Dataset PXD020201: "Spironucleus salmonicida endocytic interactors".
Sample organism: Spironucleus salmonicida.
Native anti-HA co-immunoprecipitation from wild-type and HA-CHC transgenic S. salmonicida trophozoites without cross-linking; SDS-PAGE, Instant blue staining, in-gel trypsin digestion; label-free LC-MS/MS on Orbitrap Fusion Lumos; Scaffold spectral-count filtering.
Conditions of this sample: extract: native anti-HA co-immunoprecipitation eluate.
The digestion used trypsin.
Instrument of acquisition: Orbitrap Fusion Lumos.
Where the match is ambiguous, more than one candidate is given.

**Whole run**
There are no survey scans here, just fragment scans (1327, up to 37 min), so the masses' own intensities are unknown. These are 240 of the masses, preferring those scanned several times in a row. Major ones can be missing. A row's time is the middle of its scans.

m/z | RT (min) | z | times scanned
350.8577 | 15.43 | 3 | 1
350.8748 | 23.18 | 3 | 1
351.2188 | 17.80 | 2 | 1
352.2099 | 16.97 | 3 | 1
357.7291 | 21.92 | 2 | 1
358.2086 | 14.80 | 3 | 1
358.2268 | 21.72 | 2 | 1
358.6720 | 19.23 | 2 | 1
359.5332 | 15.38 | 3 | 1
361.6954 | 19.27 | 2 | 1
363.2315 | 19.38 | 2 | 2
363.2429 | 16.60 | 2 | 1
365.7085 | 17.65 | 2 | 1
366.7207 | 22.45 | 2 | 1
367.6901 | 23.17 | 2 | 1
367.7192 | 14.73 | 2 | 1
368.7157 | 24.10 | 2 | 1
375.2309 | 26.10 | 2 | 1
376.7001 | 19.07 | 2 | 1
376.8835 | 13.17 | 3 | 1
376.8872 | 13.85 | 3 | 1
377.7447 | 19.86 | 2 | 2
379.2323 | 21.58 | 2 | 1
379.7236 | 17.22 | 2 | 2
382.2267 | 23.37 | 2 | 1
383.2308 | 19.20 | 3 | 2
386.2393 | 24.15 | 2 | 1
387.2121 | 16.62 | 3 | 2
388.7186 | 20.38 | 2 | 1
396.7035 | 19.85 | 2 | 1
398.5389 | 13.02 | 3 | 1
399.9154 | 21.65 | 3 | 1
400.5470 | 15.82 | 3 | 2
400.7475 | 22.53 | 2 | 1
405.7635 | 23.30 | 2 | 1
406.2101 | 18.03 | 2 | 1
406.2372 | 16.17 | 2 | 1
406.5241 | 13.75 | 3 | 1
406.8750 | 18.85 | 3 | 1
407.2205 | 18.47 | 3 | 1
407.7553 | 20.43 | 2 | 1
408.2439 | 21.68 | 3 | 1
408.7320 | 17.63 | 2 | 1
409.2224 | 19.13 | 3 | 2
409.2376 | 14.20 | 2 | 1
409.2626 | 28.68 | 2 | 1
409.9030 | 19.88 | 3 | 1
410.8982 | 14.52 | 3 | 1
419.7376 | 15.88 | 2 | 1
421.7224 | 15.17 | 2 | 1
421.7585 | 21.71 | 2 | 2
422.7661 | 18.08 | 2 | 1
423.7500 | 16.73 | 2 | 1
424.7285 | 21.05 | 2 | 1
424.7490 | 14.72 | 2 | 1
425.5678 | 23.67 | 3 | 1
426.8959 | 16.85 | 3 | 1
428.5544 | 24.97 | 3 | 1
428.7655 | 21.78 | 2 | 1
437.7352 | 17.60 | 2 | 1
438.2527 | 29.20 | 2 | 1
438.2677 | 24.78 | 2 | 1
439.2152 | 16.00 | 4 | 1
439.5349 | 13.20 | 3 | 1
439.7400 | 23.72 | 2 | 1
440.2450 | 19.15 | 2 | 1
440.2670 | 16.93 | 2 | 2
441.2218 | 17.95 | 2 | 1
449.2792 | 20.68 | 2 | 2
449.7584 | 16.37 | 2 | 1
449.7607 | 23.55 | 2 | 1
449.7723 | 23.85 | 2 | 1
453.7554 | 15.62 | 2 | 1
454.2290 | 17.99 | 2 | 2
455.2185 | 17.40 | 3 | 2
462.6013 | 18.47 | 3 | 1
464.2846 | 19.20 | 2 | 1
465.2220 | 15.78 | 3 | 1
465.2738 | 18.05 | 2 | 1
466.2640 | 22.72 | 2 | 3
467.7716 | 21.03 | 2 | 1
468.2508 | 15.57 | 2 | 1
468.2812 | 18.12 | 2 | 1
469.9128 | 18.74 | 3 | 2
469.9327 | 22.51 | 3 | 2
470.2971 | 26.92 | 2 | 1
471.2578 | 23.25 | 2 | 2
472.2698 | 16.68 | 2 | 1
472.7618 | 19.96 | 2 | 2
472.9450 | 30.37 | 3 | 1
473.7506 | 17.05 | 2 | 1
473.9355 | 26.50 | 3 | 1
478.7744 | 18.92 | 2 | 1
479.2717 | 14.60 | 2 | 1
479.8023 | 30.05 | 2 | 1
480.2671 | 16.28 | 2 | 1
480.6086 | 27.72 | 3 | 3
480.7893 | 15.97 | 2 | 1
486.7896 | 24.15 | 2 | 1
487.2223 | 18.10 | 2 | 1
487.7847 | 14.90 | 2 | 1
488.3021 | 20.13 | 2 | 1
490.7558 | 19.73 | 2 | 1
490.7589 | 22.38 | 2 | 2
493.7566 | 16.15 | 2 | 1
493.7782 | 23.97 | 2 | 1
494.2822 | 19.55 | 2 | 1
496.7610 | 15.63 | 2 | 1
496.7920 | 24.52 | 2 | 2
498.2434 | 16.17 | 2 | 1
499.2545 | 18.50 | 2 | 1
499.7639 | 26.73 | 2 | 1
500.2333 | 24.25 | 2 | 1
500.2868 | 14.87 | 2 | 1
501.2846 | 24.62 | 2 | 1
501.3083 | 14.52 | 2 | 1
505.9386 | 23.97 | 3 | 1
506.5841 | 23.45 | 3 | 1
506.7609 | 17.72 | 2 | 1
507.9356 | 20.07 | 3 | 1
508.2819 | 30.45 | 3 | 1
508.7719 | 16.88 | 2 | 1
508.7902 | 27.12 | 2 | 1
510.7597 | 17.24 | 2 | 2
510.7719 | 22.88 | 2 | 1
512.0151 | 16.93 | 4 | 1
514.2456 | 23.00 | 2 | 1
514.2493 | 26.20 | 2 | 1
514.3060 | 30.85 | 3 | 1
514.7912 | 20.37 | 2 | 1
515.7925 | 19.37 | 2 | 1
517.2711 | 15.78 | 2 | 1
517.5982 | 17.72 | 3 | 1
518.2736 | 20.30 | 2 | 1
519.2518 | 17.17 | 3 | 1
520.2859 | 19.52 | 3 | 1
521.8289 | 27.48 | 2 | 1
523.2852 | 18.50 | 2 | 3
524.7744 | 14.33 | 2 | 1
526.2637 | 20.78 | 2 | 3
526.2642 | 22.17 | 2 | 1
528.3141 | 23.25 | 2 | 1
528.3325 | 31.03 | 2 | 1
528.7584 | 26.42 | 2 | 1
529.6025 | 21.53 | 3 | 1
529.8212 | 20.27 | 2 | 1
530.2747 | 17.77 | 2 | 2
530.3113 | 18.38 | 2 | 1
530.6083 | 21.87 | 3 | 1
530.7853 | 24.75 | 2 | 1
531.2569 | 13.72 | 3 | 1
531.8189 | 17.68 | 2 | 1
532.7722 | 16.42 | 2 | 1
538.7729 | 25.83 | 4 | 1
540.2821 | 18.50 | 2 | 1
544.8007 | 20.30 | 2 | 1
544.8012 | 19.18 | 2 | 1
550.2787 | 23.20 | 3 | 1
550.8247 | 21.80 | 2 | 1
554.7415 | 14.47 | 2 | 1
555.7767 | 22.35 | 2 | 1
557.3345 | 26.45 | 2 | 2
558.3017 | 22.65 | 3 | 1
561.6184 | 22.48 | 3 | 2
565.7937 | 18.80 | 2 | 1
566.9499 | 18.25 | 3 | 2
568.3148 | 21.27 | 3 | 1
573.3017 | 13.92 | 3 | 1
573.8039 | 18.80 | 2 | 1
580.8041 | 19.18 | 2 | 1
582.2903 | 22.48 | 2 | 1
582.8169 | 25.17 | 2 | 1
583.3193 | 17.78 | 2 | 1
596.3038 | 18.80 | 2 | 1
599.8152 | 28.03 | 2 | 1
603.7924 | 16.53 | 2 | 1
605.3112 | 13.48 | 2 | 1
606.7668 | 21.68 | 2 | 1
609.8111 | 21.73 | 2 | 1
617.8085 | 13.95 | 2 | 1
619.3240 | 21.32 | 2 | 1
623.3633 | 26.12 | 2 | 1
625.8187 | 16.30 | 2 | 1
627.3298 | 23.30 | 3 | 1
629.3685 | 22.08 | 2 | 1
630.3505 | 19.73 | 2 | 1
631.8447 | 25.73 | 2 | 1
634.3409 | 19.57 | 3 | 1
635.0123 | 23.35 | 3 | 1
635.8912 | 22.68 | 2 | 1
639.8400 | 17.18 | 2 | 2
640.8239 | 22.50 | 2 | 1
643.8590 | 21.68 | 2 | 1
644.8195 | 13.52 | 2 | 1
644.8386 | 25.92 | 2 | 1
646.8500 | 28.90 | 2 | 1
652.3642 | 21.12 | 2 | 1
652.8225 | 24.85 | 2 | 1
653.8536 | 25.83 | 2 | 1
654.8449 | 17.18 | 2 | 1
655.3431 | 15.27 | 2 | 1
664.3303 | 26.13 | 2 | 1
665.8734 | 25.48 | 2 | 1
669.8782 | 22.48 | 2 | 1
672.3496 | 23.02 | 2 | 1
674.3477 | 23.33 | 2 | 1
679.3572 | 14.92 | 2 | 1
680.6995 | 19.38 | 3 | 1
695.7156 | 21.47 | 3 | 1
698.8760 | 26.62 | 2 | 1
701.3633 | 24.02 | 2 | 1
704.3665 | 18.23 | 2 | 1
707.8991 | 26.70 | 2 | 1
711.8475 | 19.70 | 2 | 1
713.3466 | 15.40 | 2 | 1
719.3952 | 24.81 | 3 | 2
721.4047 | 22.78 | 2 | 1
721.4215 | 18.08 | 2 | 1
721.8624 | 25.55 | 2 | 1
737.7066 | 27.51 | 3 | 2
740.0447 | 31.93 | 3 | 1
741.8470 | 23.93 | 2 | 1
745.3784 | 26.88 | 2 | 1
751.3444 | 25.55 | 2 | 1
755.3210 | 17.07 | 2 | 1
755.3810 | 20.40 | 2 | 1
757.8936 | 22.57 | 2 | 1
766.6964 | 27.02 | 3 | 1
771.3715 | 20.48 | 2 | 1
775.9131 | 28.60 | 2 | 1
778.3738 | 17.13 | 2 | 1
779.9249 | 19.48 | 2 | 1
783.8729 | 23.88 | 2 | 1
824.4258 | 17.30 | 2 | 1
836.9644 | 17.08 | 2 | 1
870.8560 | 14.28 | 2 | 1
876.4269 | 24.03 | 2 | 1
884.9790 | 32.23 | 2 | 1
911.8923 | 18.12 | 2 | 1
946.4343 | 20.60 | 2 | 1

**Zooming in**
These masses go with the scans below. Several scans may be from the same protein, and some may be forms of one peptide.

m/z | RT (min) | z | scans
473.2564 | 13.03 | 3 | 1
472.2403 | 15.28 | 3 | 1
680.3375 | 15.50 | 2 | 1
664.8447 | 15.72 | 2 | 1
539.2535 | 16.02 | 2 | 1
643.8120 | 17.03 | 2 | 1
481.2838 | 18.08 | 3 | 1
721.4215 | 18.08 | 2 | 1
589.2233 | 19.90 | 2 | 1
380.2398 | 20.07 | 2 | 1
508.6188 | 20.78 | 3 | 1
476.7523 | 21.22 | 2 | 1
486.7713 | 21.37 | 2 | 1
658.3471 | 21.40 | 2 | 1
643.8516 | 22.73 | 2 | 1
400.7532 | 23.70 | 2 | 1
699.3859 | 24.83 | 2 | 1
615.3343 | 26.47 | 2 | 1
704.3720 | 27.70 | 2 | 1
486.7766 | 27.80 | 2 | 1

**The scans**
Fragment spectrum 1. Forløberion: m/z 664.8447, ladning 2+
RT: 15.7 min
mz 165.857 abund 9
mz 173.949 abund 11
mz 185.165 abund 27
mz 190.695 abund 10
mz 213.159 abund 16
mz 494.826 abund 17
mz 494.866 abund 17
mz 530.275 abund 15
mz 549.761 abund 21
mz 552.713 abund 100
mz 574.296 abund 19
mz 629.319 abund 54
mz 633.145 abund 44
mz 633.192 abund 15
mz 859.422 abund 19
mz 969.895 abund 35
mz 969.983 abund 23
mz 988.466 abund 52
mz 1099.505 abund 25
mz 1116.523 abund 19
Best candidate: LVQENNDLQQK
ID confidence: 90%
Protein: Uncharacterized protein (SS50377_12251, V6LSW7)
Annotated peaks: 988.466 [y8] | 185.165 [a2] | 1099.505 [y9-NH3] | 549.761 [y9-H2O++] | 859.422 [y7] | 1116.523 [y9] | 213.159 [b2]

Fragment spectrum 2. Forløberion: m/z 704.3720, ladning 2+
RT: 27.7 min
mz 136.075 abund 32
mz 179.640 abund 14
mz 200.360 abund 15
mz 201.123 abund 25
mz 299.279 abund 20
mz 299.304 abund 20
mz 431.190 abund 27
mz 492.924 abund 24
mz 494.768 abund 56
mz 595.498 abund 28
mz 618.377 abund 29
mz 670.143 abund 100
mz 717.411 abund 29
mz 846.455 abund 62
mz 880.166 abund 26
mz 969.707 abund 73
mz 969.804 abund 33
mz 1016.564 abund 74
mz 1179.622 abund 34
Best candidate: EVYGLEGTEGLIK
ID confidence: 90%
Protein: Alcohol dehydrogenase (SS50377_11392, V6LUY4)
Annotated peaks: 1016.564 [y10] | 846.455 [y8] | 1179.622 [y11] | 136.075 [imm. Y] | 717.411 [y7] | 431.190 [b4-H2O] | 201.123 [a2]

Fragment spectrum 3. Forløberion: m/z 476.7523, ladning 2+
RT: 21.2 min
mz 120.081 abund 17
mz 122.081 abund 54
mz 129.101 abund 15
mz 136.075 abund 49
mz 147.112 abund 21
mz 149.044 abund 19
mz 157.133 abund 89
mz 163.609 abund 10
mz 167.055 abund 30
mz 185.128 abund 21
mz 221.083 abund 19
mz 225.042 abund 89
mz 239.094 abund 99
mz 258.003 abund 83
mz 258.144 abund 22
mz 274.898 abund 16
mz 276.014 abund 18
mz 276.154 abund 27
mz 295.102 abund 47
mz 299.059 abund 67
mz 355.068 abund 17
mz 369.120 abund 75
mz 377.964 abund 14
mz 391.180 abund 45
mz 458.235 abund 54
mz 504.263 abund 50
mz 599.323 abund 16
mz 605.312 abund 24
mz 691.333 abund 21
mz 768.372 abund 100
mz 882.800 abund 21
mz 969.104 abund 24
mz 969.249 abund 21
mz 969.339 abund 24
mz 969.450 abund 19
Best candidate: ALYTIDEK
ID confidence: 99%
Protein: Uncharacterized protein (SS50377_16670, V6LGH3)
Annotated peaks: 768.372 [y6] | 157.133 [a2] | 504.263 [y4] | 136.075 [imm. Y] | 391.180 [y3] | 276.154 [y2] | 605.312 [y5] | 258.144 [y2-H2O] | 147.112 [y1] | 185.128 [b2] | 129.101 [y1-H2O]

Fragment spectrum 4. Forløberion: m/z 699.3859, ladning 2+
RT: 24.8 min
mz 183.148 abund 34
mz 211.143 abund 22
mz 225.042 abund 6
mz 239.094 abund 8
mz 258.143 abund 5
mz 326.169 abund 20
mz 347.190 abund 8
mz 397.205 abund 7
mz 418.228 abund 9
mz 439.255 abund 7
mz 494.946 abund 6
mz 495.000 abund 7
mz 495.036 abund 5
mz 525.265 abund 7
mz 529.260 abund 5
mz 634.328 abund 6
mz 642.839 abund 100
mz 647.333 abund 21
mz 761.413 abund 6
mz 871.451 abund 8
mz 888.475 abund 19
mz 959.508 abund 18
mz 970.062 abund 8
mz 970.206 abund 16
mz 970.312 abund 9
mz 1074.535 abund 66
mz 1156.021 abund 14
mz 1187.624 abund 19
Best candidate: IPLDAQLTQAAEK
ID confidence: 99%
Protein: Nucleotide-binding protein 1 (SS50377_15262, V6LJV7)
Annotated peaks: 642.839 [y12++] | 1074.535 [y10] | 183.148 [a2] | 211.143 [b2] | 647.333 [y6] | 326.169 [int. PLD] | 888.475 [y8] | 1187.624 [y11] | 959.508 [y9] | 418.228 [y4] | 347.190 [y3] | 871.451 [y8-NH3] | 525.265 [int. PLDAQ] | 397.205 [int. PLDA] | 439.255 [b4] | 634.328 [y12-NH3++] | 529.260 [y5-NH3] | 258.143 [y2-H2O]

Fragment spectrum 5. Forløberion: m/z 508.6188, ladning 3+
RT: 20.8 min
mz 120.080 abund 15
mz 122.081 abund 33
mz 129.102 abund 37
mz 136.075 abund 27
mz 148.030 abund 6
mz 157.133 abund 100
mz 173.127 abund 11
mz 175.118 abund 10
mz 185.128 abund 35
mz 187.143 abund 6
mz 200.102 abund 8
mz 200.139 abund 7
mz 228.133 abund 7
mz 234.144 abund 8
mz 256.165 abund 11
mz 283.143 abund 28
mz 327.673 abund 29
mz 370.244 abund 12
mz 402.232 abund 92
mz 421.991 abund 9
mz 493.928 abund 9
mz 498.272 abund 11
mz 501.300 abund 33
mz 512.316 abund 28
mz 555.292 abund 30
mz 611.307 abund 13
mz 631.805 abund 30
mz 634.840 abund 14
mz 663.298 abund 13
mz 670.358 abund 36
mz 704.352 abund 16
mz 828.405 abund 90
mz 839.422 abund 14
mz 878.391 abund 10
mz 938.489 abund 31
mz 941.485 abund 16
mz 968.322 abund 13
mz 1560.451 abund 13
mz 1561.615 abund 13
Best candidate: AIAAGAKLPDDVPASK
ID confidence: 90%
Protein: Alcohol dehydrogenase (SS50377_11392, V6LUY4)
Annotated peaks: 157.133 [a2] | 402.232 [y4] | 828.405 [y8] | 129.102 [y1-H2O] | 670.358 [y14++] | 185.128 [b2] | 501.300 [y5] | 941.485 [y9] | 634.840 [y13++] | 370.244 [int. GAKL] | 256.165 [b3] | 234.144 [y2] | 200.102 [int. AAG] | 200.139 [int. AK]

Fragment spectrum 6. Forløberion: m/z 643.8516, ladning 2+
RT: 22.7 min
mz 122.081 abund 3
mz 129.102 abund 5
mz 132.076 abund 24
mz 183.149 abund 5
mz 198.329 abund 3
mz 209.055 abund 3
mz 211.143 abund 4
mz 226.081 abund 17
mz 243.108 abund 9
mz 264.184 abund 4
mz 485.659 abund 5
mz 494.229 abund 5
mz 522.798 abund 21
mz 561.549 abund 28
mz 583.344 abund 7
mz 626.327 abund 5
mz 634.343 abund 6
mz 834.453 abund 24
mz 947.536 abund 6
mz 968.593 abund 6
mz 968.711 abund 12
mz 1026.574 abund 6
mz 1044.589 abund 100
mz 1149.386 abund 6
Best candidate: NQPISITAVSEK
ID confidence: 90%
Protein: WD40 repeat protein (SS50377_10464, V6M747)
Annotated peaks: 1044.589 [y10] | 834.453 [y8] | 522.798 [y10++] | 226.081 [b2-NH3] | 243.108 [b2] | 583.344 [int. PISITA] | 634.343 [y6] | 1026.574 [y10-H2O] | 947.536 [y9] | 183.149 [int. PI-CO] | 129.102 [y1-H2O] | 211.143 [int. PI]

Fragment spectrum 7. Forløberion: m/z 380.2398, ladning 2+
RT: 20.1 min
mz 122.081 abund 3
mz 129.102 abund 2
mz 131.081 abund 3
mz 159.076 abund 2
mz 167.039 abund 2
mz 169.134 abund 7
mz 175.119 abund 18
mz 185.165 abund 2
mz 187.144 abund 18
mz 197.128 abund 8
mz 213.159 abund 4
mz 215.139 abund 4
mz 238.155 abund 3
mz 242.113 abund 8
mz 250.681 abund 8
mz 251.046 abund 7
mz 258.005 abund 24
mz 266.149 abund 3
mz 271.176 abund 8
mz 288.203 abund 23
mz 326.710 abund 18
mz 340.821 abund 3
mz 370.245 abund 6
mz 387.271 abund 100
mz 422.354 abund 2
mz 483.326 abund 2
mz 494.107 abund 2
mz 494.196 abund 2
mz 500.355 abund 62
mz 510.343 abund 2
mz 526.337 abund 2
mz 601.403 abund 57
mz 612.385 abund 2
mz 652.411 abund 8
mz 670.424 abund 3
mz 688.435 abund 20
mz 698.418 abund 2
Best candidate: ASTIVLR
ID confidence: 99%
Protein: CCT-beta (SS50377_19164, V6LCP1)
Annotated peaks: 387.271 [y3] | 500.355 [y4] | 601.403 [y5] | 288.203 [y2] | 688.435 [y6] | 175.119 [y1] | 187.144 [int. TI-CO] | 271.176 [y2-NH3] | 250.681 [y4++] | 242.113 [b3-H2O] | 197.128 [int. TI-H2O] | 370.245 [y3-NH3] | 215.139 [int. TI] | 213.159 [int. IV] | 131.081 [a2] | 670.424 [y6-H2O] | 185.165 [int. IV-CO] | 159.076 [b2] | 483.326 [y4-NH3]

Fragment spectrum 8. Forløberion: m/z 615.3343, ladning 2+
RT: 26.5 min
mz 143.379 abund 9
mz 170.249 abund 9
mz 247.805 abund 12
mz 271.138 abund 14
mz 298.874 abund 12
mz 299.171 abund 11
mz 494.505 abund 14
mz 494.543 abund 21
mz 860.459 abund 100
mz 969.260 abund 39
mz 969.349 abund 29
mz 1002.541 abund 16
Best candidate: GAVAAPLAEFQR
ID confidence: 90%
Protein: Uncharacterized protein (SS50377_12313, V6LTP3)
Annotated peaks: 860.459 [y7] | 1002.541 [y9] | 299.171 [b4]

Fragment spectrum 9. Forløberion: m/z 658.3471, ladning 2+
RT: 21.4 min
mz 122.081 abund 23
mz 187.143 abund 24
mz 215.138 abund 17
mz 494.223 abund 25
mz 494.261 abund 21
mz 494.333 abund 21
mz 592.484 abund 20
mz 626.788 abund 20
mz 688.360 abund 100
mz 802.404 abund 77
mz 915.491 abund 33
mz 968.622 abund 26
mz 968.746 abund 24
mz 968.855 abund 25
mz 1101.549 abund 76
Best candidate: ITGEINPESVTR
ID confidence: 90%
Protein: Leucine-rich repeat protein (SS50377_14816, V6LKT3)
Annotated peaks: 688.360 [y6] | 802.404 [y7] | 1101.549 [y10] | 915.491 [y8] | 187.143 [a2] | 215.138 [b2]

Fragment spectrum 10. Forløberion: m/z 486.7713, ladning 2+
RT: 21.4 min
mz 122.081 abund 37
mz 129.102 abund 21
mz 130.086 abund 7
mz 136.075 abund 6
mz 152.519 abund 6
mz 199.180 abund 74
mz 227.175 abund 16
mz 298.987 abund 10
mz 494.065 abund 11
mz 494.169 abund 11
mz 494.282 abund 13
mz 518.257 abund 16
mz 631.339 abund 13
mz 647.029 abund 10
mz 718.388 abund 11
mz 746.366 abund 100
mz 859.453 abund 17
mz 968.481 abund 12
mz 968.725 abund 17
Best candidate: IIDLGDAQK
ID confidence: 90%
Protein: Uncharacterized protein (SS50377_17004, V6LFQ3)
Annotated peaks: 746.366 [y7] | 199.180 [a2] | 129.102 [y1-H2O] | 859.453 [y8] | 227.175 [b2] | 518.257 [y5] | 631.339 [y6] | 130.086 [y1-NH3]

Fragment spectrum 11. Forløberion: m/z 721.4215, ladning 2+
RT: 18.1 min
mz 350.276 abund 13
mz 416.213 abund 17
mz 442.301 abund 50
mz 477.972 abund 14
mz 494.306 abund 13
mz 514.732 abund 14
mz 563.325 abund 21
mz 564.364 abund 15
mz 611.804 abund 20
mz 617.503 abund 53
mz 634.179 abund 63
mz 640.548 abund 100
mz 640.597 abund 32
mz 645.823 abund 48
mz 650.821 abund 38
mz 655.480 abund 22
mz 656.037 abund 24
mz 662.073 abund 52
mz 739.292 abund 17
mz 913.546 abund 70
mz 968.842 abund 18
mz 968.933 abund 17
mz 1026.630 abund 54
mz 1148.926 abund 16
Best candidate: SSQLIAQSGKPVVK
ID confidence: 60%
Protein: WD40 repeat protein (SS50377_10464, V6M747), if the peptide is right
Annotated peaks: 913.546 [y9] | 1026.630 [y10] | 442.301 [y4] | 416.213 [b4]

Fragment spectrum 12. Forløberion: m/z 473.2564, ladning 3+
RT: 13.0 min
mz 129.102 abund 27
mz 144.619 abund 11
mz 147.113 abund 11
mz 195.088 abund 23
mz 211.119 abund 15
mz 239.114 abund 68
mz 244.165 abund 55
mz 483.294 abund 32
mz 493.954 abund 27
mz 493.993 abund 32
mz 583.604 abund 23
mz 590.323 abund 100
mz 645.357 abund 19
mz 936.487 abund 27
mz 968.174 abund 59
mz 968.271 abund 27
Best candidate: THPNNDKKPAAPK
ID confidence: 90%
Protein: Uncharacterized protein (SS50377_11797, V6LUZ0)
Annotated peaks: 590.323 [y11++] | 239.114 [b2] | 244.165 [y2] | 483.294 [y5] | 129.102 [y1-H2O] | 211.119 [a2] | 147.113 [y1]

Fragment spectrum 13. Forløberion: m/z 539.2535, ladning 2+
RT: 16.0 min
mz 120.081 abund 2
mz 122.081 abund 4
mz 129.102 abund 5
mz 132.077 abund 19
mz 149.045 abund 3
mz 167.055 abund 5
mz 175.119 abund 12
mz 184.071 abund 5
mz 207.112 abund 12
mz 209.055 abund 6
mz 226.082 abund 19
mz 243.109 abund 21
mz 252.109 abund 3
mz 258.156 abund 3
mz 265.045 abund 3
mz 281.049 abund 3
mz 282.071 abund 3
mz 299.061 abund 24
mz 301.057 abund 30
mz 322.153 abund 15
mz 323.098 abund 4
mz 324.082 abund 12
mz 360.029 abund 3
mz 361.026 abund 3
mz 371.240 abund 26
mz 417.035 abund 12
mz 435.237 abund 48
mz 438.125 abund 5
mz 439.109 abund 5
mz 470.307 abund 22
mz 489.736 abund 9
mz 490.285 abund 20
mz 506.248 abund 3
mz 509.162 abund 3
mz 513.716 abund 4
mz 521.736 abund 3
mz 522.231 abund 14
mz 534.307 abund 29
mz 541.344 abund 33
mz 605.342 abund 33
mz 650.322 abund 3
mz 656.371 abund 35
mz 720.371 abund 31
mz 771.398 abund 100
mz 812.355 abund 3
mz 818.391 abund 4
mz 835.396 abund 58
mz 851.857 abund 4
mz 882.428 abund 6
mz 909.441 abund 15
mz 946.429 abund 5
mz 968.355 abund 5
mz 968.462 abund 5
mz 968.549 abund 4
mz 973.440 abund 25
Best candidate: NQDDAVIM(ox)R
ID confidence: 99%
Protein: Nucleotide-binding protein 1 (SS50377_15262, V6LJV7)
Annotated peaks: 771.398 [y7-CH4SO] | 835.396 [y7] | 435.237 [y3] | 656.371 [y6-CH4SO] | 541.344 [y5-CH4SO] | 605.342 [y5] | 720.371 [y6] | 534.307 [y4] | 371.240 [y3-CH4SO] | 470.307 [y4-CH4SO] | 243.109 [b2] | 226.082 [b2-NH3] | 322.153 [y2] | 175.119 [y1] | 946.429 [y8-NH3] | 258.156 [y2-CH4SO]

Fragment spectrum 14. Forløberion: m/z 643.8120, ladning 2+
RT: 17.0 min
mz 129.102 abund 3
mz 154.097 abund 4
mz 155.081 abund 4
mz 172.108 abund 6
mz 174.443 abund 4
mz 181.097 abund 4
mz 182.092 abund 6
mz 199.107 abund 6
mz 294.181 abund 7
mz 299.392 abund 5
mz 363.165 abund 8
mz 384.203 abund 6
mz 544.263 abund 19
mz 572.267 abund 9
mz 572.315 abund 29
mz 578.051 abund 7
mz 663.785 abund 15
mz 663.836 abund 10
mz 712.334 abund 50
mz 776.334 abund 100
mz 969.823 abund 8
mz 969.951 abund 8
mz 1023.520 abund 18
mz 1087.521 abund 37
Best candidate: QAPTIPEM(ox)NNR
ID confidence: 60%
Protein: Uncharacterized protein (SS50377_14722, V6LN67), if the peptide is right
Annotated peaks: 776.334 [y6] | 712.334 [y6-CH4SO] | 1087.521 [y9] | 544.263 [y9++] | 1023.520 [y9-CH4SO] | 199.107 [int. PT] | 172.108 [a2] | 182.092 [b2-H2O] | 181.097 [int. PT-H2O]

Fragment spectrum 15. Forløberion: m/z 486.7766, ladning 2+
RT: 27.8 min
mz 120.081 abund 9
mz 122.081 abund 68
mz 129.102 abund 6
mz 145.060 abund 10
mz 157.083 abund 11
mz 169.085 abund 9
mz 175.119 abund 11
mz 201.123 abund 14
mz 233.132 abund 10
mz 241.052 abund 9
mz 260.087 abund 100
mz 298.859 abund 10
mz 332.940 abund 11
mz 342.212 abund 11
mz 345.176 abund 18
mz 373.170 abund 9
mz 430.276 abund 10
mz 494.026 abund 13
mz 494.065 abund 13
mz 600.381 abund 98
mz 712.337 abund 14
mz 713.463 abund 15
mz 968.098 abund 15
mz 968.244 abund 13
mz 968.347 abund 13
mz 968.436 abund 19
Best candidate: SGDLLGALAR
ID confidence: 90%
Protein: Uncharacterized protein (SS50377_12313, V6LTP3)
Annotated peaks: 260.087 [b3] | 600.381 [y6] | 345.176 [a4] | 713.463 [y7] | 175.119 [y1] | 342.212 [y3-NH3] | 430.276 [y4] | 145.060 [b2] | 373.170 [b4]

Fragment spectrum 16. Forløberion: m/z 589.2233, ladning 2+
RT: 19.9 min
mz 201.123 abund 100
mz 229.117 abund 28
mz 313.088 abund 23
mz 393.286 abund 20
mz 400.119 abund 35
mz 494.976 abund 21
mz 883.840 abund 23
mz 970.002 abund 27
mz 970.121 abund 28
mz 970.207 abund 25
Best candidate: DIAEDAYSM(ox)M(ox)
ID confidence: 90%
Protein: Alcohol dehydrogenase (SS50377_11392, V6LUY4)
Annotated peaks: 201.123 [a2] | 400.119 [y3] | 229.117 [b2] | 313.088 [y2]

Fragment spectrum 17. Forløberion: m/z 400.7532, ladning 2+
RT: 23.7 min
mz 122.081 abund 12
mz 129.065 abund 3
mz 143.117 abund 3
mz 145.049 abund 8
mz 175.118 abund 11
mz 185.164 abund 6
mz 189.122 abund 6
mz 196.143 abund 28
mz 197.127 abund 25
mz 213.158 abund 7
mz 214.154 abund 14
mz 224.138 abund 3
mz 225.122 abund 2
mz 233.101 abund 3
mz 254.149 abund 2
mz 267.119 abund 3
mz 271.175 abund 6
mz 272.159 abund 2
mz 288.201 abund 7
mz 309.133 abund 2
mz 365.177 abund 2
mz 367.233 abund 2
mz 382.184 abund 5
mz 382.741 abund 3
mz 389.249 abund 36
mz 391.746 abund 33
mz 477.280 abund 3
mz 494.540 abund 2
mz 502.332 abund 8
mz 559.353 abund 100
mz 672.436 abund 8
Best candidate: QIGLTIR
ID confidence: 90%
Other candidates: QLGITLR [5%]
Leucine and isoleucine cannot be told apart here.
Protein: Nucleotide-binding protein 1 (SS50377_15262, V6LJV7)
Annotated peaks (top candidate): 559.353 [y5] | 389.249 [y3] | 391.746 [parent-H2O++] | 214.154 [a2] | 175.118 [y1] | 672.436 [y6] | 502.332 [y4] | 288.201 [y2] | 271.175 [a3] | 224.138 [b2-H2O] | 272.159 [int. GLT] | 225.122 [b2-NH3] | 254.149 [int. GLT-H2O]

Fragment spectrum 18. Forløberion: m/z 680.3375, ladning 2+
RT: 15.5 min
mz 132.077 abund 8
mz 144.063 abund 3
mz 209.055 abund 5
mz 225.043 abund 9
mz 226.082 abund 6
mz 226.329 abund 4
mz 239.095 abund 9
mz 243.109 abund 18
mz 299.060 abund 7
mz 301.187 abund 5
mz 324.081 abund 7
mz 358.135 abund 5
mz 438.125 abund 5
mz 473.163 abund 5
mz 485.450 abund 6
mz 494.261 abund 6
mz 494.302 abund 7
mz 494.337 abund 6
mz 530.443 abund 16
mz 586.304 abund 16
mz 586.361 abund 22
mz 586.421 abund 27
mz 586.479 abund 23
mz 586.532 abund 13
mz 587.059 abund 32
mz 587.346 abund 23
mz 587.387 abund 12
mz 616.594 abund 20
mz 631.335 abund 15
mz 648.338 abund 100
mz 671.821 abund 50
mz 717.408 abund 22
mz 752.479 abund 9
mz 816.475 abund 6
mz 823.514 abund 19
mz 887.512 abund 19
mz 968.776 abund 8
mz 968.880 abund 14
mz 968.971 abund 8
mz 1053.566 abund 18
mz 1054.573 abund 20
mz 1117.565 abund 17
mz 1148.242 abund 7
Against scan 13, this peptide measures about 282.17 Da heavier. Recurring here: scan 13's b2. Moved by the same mass: that scan's y3 to 717.408 (y6 here), y4 to 816.475 (y7 here), y5 to 887.512 (y8 here), y7 to 1117.565 (y10 here).
Best candidate: NQDDAVIM(ox)RGPK
ID confidence: 99%
Protein: Nucleotide-binding protein 1 (SS50377_15262, V6LJV7)
Annotated peaks: 648.338 [parent-CH4SO++] | 671.821 [parent-NH3++] | 717.408 [y6] | 1054.573 [y10-CH4SO isotope] | 887.512 [y8] | 823.514 [y8-CH4SO] | 1053.566 [y10-CH4SO] | 243.109 [b2] | 1117.565 [y10] | 752.479 [y7-CH4SO] | 816.475 [y7] | 226.082 [b2-NH3] | 358.135 [b3] | 473.163 [b4] | 301.187 [y3]

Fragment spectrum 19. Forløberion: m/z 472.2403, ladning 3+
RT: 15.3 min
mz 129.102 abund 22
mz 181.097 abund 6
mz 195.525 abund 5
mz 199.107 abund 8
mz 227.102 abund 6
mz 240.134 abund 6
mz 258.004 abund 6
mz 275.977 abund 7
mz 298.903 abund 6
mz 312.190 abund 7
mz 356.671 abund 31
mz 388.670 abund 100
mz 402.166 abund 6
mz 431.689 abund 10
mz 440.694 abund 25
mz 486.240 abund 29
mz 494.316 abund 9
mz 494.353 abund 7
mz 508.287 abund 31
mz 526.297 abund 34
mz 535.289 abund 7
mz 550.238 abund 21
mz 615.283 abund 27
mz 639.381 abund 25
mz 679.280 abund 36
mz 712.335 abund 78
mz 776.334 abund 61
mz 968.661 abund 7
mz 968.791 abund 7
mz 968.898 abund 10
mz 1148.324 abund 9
Best candidate: KQAPTIPEM(ox)NNR
ID confidence: 90%
Protein: Uncharacterized protein (SS50377_14722, V6LN67)
Annotated peaks: 388.670 [y6++] | 712.335 [y6-CH4SO] | 776.334 [y6] | 679.280 [y5] | 526.297 [b5] | 356.671 [y6-CH4SO++] | 508.287 [b5-H2O] | 486.240 [y4-CH4SO] | 615.283 [y5-CH4SO] | 639.381 [b6] | 550.238 [y4] | 199.107 [int. PT] | 312.190 [int. PTI] | 181.097 [int. PT-H2O] | 227.102 [int. PE] | 240.134 [b2-NH3]

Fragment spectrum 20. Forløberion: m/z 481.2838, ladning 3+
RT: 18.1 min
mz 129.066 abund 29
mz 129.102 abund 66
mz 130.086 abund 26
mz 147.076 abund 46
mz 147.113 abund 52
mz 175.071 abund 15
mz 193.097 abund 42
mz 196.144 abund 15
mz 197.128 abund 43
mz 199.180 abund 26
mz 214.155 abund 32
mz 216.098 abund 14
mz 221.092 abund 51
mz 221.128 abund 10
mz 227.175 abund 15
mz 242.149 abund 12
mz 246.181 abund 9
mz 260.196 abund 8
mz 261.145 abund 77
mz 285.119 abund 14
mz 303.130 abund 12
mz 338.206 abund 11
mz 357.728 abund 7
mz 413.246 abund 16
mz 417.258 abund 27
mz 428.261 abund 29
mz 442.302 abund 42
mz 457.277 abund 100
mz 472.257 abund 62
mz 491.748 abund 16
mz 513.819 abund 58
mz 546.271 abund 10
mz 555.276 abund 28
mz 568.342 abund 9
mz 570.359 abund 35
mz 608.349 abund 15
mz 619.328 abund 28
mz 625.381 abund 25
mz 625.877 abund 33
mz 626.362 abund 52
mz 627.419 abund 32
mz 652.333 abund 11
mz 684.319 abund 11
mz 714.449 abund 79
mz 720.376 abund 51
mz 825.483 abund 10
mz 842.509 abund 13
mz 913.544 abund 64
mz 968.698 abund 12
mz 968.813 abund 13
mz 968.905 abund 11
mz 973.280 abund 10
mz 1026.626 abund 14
Best candidate: SSQLIAQSGKPVVK
ID confidence: 99%
Protein: WD40 repeat protein (SS50377_10464, V6M747)
Annotated peaks: 457.277 [y9++] | 714.449 [y7] | 129.102 [y1-H2O] | 913.544 [y9] | 513.819 [y10++] | 147.113 [y1] | 147.076 [a2] | 197.128 [int. PV] | 442.302 [y4] | 570.359 [y11++] | 625.877 [y12-NH3++] | 627.419 [y6] | 214.155 [int. QL-CO] | 199.180 [int. LI-CO] | 130.086 [y1-NH3] | 625.381 [y12-H2O++] | 413.246 [y8-NH3++] | 227.175 [int. LI] | 175.071 [b2] | 1026.626 [y10] | 216.098 [int. SQ] | 285.119 [b3-H2O] | 842.509 [y8] | 303.130 [b3] | 242.149 [int. QL] | 825.483 [y8-NH3] | 246.181 [y2] | 357.728 [y7++]

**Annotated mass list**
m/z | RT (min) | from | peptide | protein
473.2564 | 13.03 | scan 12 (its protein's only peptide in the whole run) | THPNNDKKPAAPK | Uncharacterized protein (V6LUZ0) (rests on one peptide)
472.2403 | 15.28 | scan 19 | KQAPTIPEM(ox)NNR | Uncharacterized protein (V6LN67)
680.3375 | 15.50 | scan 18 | NQDDAVIM(ox)RGPK | Nucleotide-binding protein 1 (V6LJV7)
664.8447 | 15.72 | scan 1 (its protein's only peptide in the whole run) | LVQENNDLQQK | Uncharacterized protein (V6LSW7) (rests on one peptide)
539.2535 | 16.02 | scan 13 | NQDDAVIM(ox)R | Nucleotide-binding protein 1 (V6LJV7)
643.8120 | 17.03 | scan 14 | QAPTIPEM(ox)NNR (uncertain) | Uncharacterized protein (V6LN67), if the peptide is right
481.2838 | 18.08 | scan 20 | SSQLIAQSGKPVVK | WD40 repeat protein (V6M747)
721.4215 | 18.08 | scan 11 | SSQLIAQSGKPVVK (uncertain) | WD40 repeat protein (V6M747), if the peptide is right
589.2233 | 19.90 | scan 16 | DIAEDAYSM(ox)M(ox) | Alcohol dehydrogenase (V6LUY4)
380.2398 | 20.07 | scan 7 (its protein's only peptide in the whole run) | ASTIVLR | CCT-beta (V6LCP1) (rests on one peptide)
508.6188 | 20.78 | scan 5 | AIAAGAKLPDDVPASK | Alcohol dehydrogenase (V6LUY4)
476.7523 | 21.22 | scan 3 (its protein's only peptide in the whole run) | ALYTIDEK | Uncharacterized protein (V6LGH3) (rests on one peptide)
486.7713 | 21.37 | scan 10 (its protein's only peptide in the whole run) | IIDLGDAQK | Uncharacterized protein (V6LFQ3) (rests on one peptide)
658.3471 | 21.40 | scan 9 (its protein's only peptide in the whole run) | ITGEINPESVTR | Leucine-rich repeat protein (V6LKT3) (rests on one peptide)
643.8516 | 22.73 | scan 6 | NQPISITAVSEK | WD40 repeat protein (V6M747)
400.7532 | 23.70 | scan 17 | QIGLTIR | Nucleotide-binding protein 1 (V6LJV7)
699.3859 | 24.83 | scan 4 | IPLDAQLTQAAEK | Nucleotide-binding protein 1 (V6LJV7)
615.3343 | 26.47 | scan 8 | GAVAAPLAEFQR | Uncharacterized protein (V6LTP3)
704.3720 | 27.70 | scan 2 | EVYGLEGTEGLIK | Alcohol dehydrogenase (V6LUY4)
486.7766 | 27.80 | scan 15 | SGDLLGALAR | Uncharacterized protein (V6LTP3)

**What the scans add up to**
- Scans 2, 5 and 16: 3 peptides of Alcohol dehydrogenase (SS50377_11392, V6LUY4). These scans cover residues 107-122, 322-334 and 386-395 of its 395 residues.
- Scans 4, 13, 17 and 18: 4 peptides of Nucleotide-binding protein 1 (SS50377_15262, V6LJV7). These scans cover residues 134-145, 226-232 and 275-287 of its 315 residues.
- Scans 6 and 20: 2 peptides of WD40 repeat protein (SS50377_10464, V6M747). These scans cover residues 139-150 and 182-195 of its 298 residues. Scan 11 may belong here too.
- Scans 8 and 15: 2 peptides of Uncharacterized protein (SS50377_12313, V6LTP3). These scans cover residues 178-187 and 191-202 of its 271 residues.